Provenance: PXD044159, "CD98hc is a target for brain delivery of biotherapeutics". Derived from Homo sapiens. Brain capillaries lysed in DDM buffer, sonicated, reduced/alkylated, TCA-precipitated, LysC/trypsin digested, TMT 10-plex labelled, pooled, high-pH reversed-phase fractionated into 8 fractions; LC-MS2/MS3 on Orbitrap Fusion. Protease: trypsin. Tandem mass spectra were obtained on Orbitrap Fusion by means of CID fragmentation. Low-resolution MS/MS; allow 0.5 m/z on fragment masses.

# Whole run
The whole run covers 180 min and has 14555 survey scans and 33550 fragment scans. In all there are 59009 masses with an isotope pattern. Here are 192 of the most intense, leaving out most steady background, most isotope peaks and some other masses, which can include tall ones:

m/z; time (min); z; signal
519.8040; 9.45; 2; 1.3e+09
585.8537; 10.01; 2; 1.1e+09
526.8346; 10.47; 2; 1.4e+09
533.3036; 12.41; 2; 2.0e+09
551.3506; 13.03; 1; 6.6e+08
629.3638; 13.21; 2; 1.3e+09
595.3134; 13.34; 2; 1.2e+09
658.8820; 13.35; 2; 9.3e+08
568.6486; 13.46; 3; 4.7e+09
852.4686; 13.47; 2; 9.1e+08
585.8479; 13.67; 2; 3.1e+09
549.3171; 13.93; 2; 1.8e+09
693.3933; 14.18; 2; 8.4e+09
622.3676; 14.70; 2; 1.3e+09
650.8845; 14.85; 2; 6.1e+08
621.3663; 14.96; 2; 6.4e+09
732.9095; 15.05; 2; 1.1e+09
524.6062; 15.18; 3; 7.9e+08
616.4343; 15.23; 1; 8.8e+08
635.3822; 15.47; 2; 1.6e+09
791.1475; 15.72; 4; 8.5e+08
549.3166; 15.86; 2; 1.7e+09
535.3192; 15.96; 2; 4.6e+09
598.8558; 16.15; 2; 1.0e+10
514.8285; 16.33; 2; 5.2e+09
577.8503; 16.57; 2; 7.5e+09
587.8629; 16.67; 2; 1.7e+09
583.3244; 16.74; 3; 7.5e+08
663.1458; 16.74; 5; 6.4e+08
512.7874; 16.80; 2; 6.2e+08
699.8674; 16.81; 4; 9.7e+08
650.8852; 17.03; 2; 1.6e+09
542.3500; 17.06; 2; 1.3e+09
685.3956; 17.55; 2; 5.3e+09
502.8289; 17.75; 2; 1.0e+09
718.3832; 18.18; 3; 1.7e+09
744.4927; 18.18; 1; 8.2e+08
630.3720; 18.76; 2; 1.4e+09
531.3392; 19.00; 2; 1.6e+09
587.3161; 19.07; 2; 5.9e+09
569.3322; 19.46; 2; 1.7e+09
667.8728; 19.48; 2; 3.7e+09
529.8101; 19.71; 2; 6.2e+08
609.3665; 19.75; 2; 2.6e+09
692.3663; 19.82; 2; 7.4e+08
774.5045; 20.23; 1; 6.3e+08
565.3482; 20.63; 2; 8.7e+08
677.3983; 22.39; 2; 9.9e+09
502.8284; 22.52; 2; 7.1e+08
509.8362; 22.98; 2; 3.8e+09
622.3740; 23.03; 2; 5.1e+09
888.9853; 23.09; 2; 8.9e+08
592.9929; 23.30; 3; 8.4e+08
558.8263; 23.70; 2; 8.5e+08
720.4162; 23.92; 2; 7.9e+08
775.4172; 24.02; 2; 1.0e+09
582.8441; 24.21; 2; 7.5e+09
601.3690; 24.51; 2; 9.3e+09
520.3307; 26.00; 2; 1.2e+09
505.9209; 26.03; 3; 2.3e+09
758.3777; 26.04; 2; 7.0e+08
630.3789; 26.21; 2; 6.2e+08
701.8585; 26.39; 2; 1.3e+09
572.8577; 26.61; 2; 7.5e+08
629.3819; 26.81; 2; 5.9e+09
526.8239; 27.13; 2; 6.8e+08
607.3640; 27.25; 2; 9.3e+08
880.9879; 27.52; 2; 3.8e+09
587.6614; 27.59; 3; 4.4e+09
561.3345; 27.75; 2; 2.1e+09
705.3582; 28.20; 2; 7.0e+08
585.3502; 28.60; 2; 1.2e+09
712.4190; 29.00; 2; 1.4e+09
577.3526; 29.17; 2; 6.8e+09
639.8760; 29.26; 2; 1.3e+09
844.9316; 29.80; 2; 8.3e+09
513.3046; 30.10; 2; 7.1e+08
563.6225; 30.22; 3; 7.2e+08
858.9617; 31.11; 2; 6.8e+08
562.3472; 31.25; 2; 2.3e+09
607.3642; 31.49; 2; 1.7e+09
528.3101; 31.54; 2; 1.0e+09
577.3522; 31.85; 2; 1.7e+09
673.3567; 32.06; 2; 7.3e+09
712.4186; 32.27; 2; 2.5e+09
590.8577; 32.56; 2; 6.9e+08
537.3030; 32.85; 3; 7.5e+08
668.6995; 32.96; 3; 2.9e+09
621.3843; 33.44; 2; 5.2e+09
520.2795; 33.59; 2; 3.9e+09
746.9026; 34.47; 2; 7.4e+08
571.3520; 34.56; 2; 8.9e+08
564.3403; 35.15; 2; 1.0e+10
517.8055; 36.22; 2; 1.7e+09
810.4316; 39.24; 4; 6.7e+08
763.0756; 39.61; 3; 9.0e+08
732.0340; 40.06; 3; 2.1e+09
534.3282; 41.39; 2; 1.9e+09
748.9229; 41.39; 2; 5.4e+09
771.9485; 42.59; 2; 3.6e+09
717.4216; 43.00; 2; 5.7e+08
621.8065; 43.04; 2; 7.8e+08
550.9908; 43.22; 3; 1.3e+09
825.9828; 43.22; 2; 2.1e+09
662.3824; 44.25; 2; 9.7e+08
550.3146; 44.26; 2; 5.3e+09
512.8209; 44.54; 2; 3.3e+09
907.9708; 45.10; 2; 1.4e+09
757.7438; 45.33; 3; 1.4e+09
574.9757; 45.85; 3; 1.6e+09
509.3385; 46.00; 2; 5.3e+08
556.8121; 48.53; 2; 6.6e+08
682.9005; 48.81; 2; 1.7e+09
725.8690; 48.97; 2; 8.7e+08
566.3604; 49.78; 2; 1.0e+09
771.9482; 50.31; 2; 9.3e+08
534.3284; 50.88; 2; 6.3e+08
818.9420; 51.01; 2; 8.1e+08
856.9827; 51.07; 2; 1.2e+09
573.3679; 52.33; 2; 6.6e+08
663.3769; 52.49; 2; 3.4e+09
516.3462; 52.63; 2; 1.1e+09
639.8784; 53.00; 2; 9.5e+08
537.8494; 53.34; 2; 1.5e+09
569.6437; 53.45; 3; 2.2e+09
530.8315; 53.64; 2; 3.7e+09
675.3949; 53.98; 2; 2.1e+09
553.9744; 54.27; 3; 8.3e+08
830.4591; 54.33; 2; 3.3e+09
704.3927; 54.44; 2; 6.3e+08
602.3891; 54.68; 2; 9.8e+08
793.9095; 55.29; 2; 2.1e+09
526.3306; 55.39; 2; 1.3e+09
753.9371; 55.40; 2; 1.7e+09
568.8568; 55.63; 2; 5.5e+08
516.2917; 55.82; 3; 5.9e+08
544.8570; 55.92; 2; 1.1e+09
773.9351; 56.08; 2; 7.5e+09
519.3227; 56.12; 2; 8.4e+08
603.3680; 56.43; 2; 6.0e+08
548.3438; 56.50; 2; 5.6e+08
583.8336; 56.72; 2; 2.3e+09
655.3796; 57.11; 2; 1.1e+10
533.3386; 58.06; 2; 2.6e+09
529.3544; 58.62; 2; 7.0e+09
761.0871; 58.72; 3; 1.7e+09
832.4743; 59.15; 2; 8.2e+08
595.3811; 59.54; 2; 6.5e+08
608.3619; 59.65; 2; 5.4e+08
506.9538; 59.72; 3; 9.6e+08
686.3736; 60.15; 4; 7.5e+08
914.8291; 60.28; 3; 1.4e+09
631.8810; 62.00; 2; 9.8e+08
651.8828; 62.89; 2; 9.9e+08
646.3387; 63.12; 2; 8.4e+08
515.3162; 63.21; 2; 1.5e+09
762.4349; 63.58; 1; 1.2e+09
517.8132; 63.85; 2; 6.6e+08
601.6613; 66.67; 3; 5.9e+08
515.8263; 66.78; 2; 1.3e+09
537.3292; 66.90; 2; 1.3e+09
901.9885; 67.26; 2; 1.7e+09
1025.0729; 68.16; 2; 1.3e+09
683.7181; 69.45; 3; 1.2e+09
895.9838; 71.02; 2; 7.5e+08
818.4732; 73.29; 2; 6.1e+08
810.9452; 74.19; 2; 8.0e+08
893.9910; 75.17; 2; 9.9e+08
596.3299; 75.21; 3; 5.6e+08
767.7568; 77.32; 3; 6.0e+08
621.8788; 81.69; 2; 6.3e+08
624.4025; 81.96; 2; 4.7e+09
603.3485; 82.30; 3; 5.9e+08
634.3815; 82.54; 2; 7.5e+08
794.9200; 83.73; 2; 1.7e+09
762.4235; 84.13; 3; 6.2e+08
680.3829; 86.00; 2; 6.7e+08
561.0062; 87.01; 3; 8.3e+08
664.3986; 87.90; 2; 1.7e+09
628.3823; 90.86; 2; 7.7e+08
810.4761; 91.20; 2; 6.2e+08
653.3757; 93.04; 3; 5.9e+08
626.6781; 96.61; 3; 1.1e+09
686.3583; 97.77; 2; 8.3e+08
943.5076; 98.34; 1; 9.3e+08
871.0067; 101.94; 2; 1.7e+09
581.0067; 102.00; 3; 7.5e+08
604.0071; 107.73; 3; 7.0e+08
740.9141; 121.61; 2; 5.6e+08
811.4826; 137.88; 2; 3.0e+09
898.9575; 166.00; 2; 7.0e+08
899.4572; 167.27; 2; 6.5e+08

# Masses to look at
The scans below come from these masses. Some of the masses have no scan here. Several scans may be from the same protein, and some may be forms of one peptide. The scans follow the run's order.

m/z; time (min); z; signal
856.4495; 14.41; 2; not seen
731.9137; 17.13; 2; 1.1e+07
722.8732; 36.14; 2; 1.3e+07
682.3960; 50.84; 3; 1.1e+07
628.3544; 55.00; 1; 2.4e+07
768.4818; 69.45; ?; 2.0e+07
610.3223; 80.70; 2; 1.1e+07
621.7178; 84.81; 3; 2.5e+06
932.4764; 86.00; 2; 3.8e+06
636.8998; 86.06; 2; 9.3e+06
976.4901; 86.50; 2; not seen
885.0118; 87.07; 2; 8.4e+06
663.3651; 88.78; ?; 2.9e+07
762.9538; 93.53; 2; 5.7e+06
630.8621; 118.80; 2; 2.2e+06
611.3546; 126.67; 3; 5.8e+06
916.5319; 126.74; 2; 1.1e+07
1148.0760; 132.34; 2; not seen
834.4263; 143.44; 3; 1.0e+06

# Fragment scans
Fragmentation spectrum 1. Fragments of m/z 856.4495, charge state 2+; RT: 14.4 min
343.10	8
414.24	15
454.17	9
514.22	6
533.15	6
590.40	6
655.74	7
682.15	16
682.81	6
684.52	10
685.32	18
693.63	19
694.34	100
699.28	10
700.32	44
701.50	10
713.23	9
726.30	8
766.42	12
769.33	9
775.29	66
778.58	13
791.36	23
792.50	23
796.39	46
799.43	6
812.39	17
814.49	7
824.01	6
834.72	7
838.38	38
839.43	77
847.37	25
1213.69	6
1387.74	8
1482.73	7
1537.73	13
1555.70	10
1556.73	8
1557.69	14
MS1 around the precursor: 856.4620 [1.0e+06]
Assigned peaks: 533.15 is y4, 590.40 is b11²⁺, 655.74 is b12²⁺ +M, 1537.73 is b14 +VQ, 769.33 is b14²⁺, 684.52 is b6-NH3, 847.37 is prec-H2O²⁺
First choice: (tmt)-ANATGGGGHVQMVQR, 0.90
Protein: Polyunsaturated fatty acid 5-lipoxygenase (ALOX5, P09917)

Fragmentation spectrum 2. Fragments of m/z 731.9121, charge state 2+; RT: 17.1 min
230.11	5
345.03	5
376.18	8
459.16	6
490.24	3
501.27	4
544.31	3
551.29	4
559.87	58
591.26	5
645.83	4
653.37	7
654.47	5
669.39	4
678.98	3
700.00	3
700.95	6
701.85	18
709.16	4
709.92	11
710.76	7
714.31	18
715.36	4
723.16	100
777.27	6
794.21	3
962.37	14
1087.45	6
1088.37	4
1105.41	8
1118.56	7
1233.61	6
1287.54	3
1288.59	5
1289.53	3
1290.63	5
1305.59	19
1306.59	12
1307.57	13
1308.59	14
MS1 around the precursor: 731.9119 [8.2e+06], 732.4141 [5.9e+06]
Assigned peaks: 376.18 is y1 +K(tmt), 490.24 is y2 +N, 591.26 is y3 +T, 777.27 is y4 +W, 962.37 is y6 +GQ, 1118.56 is y7 +R, 559.87 is y7²⁺, 345.03 is b1 +(tmt)-D, 501.27 is b2 +R, 1087.45 is b7, 669.39 is b4-NH3, 723.16 is prec-H2O²⁺, 1088.37 is b7 isotope
First choice: (tmt)-DRGQWTNK(tmt), 0.99
Protein: Sodium- and chloride-dependent betaine transporter (SLC6A12, P48065)

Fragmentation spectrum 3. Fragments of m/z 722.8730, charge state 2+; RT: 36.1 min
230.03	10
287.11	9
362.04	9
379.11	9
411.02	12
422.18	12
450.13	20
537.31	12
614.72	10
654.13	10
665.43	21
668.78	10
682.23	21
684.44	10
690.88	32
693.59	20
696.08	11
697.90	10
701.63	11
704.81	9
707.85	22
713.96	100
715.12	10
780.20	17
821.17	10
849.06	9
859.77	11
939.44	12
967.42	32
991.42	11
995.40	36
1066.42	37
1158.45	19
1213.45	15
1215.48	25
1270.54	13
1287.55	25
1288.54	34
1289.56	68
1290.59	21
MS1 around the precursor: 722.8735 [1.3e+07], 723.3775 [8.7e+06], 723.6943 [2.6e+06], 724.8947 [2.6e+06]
Assigned peaks: 379.11 is y3 +FGR, 780.20 is y7, 995.40 is y9 +SQ, 1158.45 is y10 +Y, 287.11 is b1 +(tmt)-G, 450.13 is b2 +Y, 537.31 is b3 +S, 967.42 is b7, 1066.42 is b8 +V, 1213.45 is b9 +F, 1270.54 is b10 +G, 362.04 is y3-NH3, 422.18 is a2, 939.44 is a7, 713.96 is prec-H2O²⁺
First choice: (tmt)-GYSQSSQVFGR, 0.99
Protein: Neurofilament light polypeptide (NEFL, P07196)

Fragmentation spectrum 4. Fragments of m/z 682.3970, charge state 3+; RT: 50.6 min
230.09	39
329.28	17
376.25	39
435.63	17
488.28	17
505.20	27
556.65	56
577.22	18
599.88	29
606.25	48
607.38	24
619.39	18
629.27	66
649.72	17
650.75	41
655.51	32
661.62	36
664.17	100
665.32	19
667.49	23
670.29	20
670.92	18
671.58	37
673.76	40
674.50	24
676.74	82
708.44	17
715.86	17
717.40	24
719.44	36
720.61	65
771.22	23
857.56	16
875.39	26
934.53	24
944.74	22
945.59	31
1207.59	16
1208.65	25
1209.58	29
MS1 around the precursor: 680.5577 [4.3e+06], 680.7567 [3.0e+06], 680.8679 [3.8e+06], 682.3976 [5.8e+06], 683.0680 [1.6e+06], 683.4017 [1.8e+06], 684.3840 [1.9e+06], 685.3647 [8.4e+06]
Assigned peaks: 376.25 is y1 +K(tmt), 505.20 is y2 +E, 606.25 is y3 +T, 719.44 is y4 +L, 934.53 is y6 +SQ, 435.63 is b5²⁺, 556.65 is b7²⁺ +LQ, 599.88 is b8²⁺ +S, 664.17 is b9²⁺ +Q, 720.61 is b10²⁺ +L, 771.22 is b11²⁺ +T, 488.28 is y2-NH3, 676.74 is prec-H2O³⁺, 607.38 is y3 isotope
First choice: (tmt)-RNQELLQSQLTEK(tmt), 0.99
Protein: General vesicular transport factor p115 (USO1, O60763)

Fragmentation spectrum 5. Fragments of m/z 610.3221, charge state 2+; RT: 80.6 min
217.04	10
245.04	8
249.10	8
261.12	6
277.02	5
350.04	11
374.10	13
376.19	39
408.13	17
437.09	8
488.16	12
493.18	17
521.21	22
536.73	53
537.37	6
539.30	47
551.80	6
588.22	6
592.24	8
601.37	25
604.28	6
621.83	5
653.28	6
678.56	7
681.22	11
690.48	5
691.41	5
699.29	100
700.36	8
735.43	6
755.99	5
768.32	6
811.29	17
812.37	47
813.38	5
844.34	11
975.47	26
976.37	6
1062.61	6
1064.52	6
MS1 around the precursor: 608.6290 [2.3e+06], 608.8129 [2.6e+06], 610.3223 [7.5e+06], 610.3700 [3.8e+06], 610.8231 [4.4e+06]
Assigned peaks: 376.19 is y1 +K(tmt), 539.30 is y2 +Y, 699.29 is y3 +C(cam), 812.37 is y4 +L, 975.47 is y5 +Y, 488.16 is y5²⁺, 536.73 is y6²⁺ +P, 245.04 is b2 +FP, 408.13 is b3 +Y, 521.21 is b4 +L, 681.22 is b5 +C(cam), 844.34 is b6 +Y, 217.04 is a2, 493.18 is a4, 653.28 is a5, 601.37 is prec-H2O²⁺, 700.36 is y3 isotope, 813.38 is y4 isotope, 976.37 is y5 isotope
First choice: FPYLC(cam)YK(tmt), 0.99
Protein: Sodium- and chloride-dependent betaine transporter (SLC6A12, P48065) (or a close relative)

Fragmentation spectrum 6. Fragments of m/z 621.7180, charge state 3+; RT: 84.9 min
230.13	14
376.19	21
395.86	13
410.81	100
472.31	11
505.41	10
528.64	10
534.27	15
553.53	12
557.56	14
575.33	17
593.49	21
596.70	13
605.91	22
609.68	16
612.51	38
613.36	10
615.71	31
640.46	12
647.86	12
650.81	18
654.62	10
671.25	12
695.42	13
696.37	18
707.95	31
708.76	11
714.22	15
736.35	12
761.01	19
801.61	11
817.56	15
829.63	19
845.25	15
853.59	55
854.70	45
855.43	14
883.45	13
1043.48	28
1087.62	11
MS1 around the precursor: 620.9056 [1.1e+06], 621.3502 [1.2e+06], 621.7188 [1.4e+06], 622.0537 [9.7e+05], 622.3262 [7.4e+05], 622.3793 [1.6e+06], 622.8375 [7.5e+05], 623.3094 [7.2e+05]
Assigned peaks: 376.19 is y1 +K(tmt), 410.81 is y3²⁺ +SK(tmt), 575.33 is y6²⁺ +ITD, 761.01 is y9²⁺ +ELE, 472.31 is b2 +(tmt)-LE, 714.22 is b4 +LE, 1043.48 is b7 +ITD, 696.37 is y8²⁺ or b4-H2O, 615.71 is prec-H2O³⁺
First choice: (tmt)-LELEITDSK(tmt)K(tmt), 0.98
Protein: General vesicular transport factor p115 (USO1, O60763)

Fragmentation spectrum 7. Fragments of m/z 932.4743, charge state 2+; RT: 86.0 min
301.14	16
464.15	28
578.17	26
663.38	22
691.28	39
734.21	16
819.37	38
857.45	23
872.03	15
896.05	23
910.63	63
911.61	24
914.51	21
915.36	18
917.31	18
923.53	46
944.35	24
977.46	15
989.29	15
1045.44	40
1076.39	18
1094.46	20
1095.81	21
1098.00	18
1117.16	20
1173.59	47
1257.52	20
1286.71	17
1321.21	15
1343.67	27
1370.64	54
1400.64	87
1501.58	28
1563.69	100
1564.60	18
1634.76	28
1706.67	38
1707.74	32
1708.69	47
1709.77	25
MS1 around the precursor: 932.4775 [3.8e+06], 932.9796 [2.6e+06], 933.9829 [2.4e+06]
Assigned peaks: 857.45 is y7, 944.35 is y8 +S, 1045.44 is y9 +T, 1173.59 is y10 +Q, 1286.71 is y11 +L, 1343.67 is y12 +G, 1400.64 is y13 +G, 1563.69 is y14 +Y, 301.14 is b1 +(tmt)-A, 464.15 is b2 +Y, 578.17 is b4 +GG, 691.28 is b5 +L, 819.37 is b6 +Q, 1094.46 is b9 +TSS, 1257.52 is b10 +Y, 1370.64 is b11 +L, 1501.58 is b12 +M, 1076.39 is b9-H2O, 663.38 is a5 or y12-H2O²⁺, 923.53 is prec-H2O²⁺, 1564.60 is y14 isotope
First choice: (tmt)-AYGGLQTSSYLMSTR, 0.99
Protein: Neurofilament light polypeptide (NEFL, P07196)

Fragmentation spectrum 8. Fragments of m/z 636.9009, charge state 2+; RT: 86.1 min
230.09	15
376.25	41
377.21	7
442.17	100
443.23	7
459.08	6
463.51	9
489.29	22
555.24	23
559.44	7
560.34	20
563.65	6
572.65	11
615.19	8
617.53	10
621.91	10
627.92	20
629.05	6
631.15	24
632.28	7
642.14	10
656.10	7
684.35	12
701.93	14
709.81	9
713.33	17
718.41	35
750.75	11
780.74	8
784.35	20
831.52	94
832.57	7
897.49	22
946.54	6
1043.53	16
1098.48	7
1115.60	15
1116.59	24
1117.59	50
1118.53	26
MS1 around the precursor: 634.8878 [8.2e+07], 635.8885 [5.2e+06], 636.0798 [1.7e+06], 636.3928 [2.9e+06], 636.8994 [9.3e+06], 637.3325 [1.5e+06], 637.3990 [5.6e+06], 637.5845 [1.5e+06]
Assigned peaks: 376.25 is y1 +K(tmt), 489.29 is y2 +L, 560.34 is y3 +A, 718.41 is y5 +SA, 831.52 is y6 +L, 946.54 is y7 +D, 442.17 is b2 +(tmt)-PD, 555.24 is b3 +L, 713.33 is b5 +SA, 784.35 is b6 +A, 897.49 is b7 +L, 627.92 is prec-H2O²⁺, 377.21 is y1 isotope, 443.23 is b2 isotope, 832.57 is y6 isotope
First choice: (tmt)-PDLSAALK(tmt), 0.99
Protein: Neurofilament light polypeptide (NEFL, P07196)

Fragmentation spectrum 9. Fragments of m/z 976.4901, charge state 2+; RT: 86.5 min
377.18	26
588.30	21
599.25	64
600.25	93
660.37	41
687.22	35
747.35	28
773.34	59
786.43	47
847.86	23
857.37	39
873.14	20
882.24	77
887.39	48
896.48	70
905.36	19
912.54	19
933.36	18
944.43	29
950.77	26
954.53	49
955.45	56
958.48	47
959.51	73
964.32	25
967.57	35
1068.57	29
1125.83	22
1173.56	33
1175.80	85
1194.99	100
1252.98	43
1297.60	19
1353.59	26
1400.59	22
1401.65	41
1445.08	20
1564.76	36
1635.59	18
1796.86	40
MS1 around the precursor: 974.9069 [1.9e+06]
Assigned peaks: 857.37 is y7, 944.43 is y8 +S, 1173.56 is y10 +QT, 1400.59 is y13 +GGL
First choice: (tmt)-SAYGGLQTSSYLMSTR with an M+1 precursor, 0.40 or (tmt)-SAYGGLQ(deam)TSSYLMSTR, 0.05
Either deamidation, or the instrument picked a heavier isotope.
Protein: Neurofilament light polypeptide (NEFL, P07196), if the peptide is right

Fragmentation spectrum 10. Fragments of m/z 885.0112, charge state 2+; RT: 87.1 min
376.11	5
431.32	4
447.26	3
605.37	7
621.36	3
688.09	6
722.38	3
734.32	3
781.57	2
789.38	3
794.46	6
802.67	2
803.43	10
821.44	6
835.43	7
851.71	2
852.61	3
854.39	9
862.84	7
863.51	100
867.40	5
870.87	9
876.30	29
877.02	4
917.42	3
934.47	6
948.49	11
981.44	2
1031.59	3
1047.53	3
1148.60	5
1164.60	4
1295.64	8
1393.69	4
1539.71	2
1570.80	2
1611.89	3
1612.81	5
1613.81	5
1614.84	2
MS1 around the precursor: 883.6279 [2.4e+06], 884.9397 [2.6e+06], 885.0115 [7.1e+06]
Assigned peaks: 376.11 is y1 +K(tmt), 447.26 is y2 +A, 605.37 is y4 +SA, 734.32 is y5 +E, 835.43 is y6 +T, 948.49 is y7 +L, 1047.53 is y8 +V, 1148.60 is y9 +T, 1295.64 is y10 +F, 621.36 is b3 +(tmt)-SR(cit)F, 722.38 is b4 +T, 821.44 is b5 +V, 934.47 is b6 +L, 1164.60 is b8 +TE, 1393.69 is b11 +SAA, 803.43 is b5-H2O, 917.42 is b6-NH3, 876.30 is prec-H2O²⁺
First choice: (tmt)-SR(cit)FTVLTESAAK(tmt), 0.85
Protein: Neurofilament light polypeptide (NEFL, P07196)

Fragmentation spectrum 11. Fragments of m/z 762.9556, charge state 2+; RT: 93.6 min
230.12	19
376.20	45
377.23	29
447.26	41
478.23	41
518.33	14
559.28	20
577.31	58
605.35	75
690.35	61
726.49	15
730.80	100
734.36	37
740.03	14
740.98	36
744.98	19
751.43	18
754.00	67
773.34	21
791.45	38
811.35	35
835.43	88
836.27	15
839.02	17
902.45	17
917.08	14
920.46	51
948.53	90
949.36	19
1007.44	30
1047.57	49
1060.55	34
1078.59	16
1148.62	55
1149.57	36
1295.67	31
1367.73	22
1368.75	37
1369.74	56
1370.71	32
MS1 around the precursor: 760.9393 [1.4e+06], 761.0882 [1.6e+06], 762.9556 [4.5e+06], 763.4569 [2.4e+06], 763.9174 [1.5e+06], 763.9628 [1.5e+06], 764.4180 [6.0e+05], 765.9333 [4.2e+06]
Relative to scan 10, the neutral mass is about 244.11 Da lighter. Shared peaks include that scan's y1, y2, y4, y5, y6, y7, y8 and y9. Shifted by that mass: that scan's b3 to 377.23 (b1 here), b4 to 478.23 (b2 here), b5 to 577.31 (b3 here), b6 to 690.35 (b4 here), b8 to 920.46 (b6 here).
Assigned peaks: 376.20 is y1 +K(tmt), 447.26 is y2 +A, 518.33 is y3 +A, 605.35 is y4 +S, 734.36 is y5 +E, 835.43 is y6 +T, 948.53 is y7 +L, 1047.57 is y8 +V, 1148.62 is y9 +T, 377.23 is b1 +(tmt)-F, 478.23 is b2 +T, 577.31 is b3 +V, 690.35 is b4 +L, 791.45 is b5 +T, 920.46 is b6 +E, 1007.44 is b7 +S, 1078.59 is b8 +A, 559.28 is b3-H2O, 773.34 is b5-H2O, 902.45 is b6-H2O, 1060.55 is b8-H2O, 754.00 is prec-H2O²⁺, 836.27 is y6 isotope, 949.36 is y7 isotope
First choice: (tmt)-FTVLTESAAK(tmt), 0.99
Protein: Neurofilament light polypeptide (NEFL, P07196)

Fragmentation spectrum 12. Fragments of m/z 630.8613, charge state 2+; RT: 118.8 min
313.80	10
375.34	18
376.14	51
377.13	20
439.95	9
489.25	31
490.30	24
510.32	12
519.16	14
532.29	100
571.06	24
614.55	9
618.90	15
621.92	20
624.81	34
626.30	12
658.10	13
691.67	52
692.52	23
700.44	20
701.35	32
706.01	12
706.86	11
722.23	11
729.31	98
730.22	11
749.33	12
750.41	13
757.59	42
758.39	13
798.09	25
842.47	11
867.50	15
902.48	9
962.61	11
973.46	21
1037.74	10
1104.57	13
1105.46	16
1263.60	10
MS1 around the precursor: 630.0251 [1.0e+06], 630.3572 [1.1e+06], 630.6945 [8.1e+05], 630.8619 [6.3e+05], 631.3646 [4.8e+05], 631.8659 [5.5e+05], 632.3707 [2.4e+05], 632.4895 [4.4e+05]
Assigned peaks: 532.29 is y4, 902.48 is y8, 614.55 is b4, 729.31 is b5 +D, 842.47 is b6 +L, 973.46 is b7 +M, 701.35 is y6-NH3 or a5, 621.92 is prec-H2O²⁺, 730.22 is b5 isotope
First choice: (tmt)-EALADLMLR, 0.98
Protein: Harmonin-binding protein USHBP1 (USHBP1, Q8N6Y0)

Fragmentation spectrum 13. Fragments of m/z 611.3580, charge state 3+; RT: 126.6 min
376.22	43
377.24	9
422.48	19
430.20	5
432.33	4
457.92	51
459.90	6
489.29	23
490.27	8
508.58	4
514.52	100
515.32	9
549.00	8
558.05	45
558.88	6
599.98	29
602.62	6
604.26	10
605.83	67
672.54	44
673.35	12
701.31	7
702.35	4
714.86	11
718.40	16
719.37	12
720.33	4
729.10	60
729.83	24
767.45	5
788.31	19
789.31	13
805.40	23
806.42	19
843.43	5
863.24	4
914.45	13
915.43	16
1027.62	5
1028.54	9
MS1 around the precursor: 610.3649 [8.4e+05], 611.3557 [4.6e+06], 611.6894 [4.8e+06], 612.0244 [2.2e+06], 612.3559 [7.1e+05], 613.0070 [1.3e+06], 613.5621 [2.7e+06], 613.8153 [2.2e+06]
Assigned peaks: 376.22 is y1 +K(tmt), 489.29 is y2 +L, 604.26 is y3 +D, 718.40 is y4 +N, 805.40 is y5 +S, 459.90 is y6²⁺ +I, 843.43 is b6, 422.48 is b6²⁺, 914.45 is b7 +A, 457.92 is b7²⁺, 1027.62 is b8 +I, 514.52 is b8²⁺, 558.05 is b9²⁺ +S, 672.54 is b11²⁺ +ND, 729.10 is b12²⁺ +L, 701.31 is y4-NH3, 788.31 is y5-NH3, 549.00 is b9-H2O²⁺, 430.20 is a2, 377.24 is y1 isotope, 490.27 is y2 isotope, 702.35 is y4-NH3 isotope, 789.31 is y5-NH3 isotope
First choice: (tmt)-DLSQVAAISNDLK(tmt), 0.99
Protein: Neurofilament light polypeptide (NEFL, P07196)

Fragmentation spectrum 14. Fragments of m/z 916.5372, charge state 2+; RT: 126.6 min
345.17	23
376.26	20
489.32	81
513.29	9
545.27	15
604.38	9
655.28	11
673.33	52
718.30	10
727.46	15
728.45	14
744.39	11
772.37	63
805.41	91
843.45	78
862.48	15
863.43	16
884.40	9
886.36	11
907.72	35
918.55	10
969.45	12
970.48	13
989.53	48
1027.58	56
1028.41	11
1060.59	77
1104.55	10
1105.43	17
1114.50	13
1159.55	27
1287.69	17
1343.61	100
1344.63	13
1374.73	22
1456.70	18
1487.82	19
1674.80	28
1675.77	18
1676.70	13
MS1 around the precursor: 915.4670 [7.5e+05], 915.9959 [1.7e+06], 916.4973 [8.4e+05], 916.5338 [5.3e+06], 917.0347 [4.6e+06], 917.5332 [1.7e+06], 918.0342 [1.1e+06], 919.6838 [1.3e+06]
The same neutral mass as scan 13, in a different charge state and at about the same time. Recurring here: scan 13's b6, b8, y1, y2, y3, y4 and y5.
Assigned peaks: 376.26 is y1 +K(tmt), 489.32 is y2 +L, 604.38 is y3 +D, 718.30 is y4 +N, 805.41 is y5 +S, 918.55 is y6 +I, 989.53 is y7 +A, 1060.59 is y8 +A, 1159.55 is y9 +V, 1287.69 is y10 +Q, 1374.73 is y11 +S, 1487.82 is y12 +L, 345.17 is b1 +(tmt)-D, 545.27 is b3 +LS, 673.33 is b4 +Q, 772.37 is b5 +V, 843.45 is b6 +A, 1027.58 is b8 +AI, 1114.50 is b9 +S, 1343.61 is b11 +ND, 1456.70 is b12 +L, 655.28 is b4-H2O, 744.39 is a5 or y12²⁺, 907.72 is prec-H2O²⁺, 1028.41 is b8 isotope, 1344.63 is b11 isotope
First choice: (tmt)-DLSQVAAISNDLK(tmt), 0.90
Protein: Neurofilament light polypeptide (NEFL, P07196)

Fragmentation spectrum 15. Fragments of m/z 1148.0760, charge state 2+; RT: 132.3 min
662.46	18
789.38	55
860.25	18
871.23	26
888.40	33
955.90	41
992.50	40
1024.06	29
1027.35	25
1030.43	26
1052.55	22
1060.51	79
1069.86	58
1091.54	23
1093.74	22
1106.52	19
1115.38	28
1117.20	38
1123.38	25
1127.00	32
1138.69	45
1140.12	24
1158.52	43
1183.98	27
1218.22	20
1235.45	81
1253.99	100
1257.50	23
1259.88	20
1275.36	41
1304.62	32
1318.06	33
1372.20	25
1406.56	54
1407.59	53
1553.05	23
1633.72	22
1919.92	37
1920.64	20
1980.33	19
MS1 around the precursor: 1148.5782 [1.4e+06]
Assigned peaks: 662.46 is y4, 992.50 is y7 +SGW, 1106.52 is y8 +N, 1235.45 is y9 +E, 1407.59 is y11 +GD, 789.38 is b4, 888.40 is b5 +V, 1060.51 is b7 +GD, 1633.72 is b12, 1919.92 is b15 +SAQ, 1138.69 is prec-H2O²⁺
First choice: (tmt)-PWFEVGDENSGWSAQK(tmt), 0.90
Protein: General vesicular transport factor p115 (USO1, O60763)

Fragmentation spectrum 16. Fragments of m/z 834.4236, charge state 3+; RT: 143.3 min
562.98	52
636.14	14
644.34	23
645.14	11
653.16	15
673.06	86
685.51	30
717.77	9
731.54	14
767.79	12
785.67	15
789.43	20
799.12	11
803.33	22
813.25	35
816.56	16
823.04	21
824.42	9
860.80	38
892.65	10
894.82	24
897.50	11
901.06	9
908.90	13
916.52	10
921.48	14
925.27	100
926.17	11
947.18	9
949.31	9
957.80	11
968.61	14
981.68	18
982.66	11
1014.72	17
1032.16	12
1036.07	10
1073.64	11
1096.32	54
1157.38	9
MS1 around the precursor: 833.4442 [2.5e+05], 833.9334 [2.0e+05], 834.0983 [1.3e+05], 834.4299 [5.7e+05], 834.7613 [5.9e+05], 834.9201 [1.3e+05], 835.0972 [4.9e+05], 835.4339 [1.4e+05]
Assigned peaks: 685.51 is y4, 968.61 is y6 +PW, 562.98 is y7²⁺ +R, 673.06 is y9²⁺ +GY, 803.33 is y11²⁺ +M(ox)I, 860.80 is y12²⁺ +D, 925.27 is y13²⁺ +E, 981.68 is y14²⁺ +I, 1096.32 is y16²⁺ +DN, 785.67 is y17³⁺ +Y, 653.16 is b5, 897.50 is b7 +ED, 1157.38 is b9 +M(ox)I, 767.79 is b12²⁺ +GYR, 908.90 is b14²⁺ +PW, 957.80 is b15²⁺ +P
First choice: FYDNIEDM(ox)IGYRPWPLVK(tmt), 0.90
Protein: Sodium- and chloride-dependent betaine transporter (SLC6A12, P48065)

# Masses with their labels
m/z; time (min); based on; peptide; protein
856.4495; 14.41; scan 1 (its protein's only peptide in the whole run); (tmt)-ANATGGGGHVQMVQR; ALOX5 (rests on one peptide)
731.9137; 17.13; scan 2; (tmt)-DRGQWTNK(tmt); SLC6A12
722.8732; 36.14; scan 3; (tmt)-GYSQSSQVFGR; NEFL
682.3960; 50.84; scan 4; (tmt)-RNQELLQSQLTEK(tmt); USO1
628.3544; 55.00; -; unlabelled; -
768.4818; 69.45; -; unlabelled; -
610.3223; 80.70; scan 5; FPYLC(cam)YK(tmt); SLC6A12 (or a close relative)
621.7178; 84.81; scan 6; (tmt)-LELEITDSK(tmt)K(tmt); USO1
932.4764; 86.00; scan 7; (tmt)-AYGGLQTSSYLMSTR; NEFL
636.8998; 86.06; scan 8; (tmt)-PDLSAALK(tmt); NEFL
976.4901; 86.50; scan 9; (tmt)-SAYGGLQTSSYLMSTR with an M+1 precursor (only a guess); NEFL, if the peptide is right
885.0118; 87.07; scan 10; (tmt)-SR(cit)FTVLTESAAK(tmt); NEFL
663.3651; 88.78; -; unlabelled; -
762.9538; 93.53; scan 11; (tmt)-FTVLTESAAK(tmt); NEFL
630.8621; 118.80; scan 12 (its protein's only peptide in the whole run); (tmt)-EALADLMLR; USHBP1 (rests on one peptide)
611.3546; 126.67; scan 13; (tmt)-DLSQVAAISNDLK(tmt); NEFL
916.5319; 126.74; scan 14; (tmt)-DLSQVAAISNDLK(tmt); NEFL
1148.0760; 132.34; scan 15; (tmt)-PWFEVGDENSGWSAQK(tmt); USO1
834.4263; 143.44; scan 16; FYDNIEDM(ox)IGYRPWPLVK(tmt); SLC6A12

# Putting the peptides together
- Scans 2, 5 and 16: 3 peptides of Sodium- and chloride-dependent betaine transporter (SLC6A12, P48065). These scans cover residues 35-42, 62-68 and 481-498 of its 614 residues. 1 of the peptides could also come from a close relative.
- Scans 3, 7, 8, 10, 11, 13 and 14: 6 peptides of Neurofilament light polypeptide (NEFL, P07196). These scans cover residues 72-84, 252-259, 282-293, 411-421 and 423-437 of its 543 residues. Scan 9 may belong here too.
- Scans 4, 6 and 15: 3 peptides of General vesicular transport factor p115 (USO1, O60763). These scans cover residues 261-276, 744-756 and 895-904 of its 962 residues.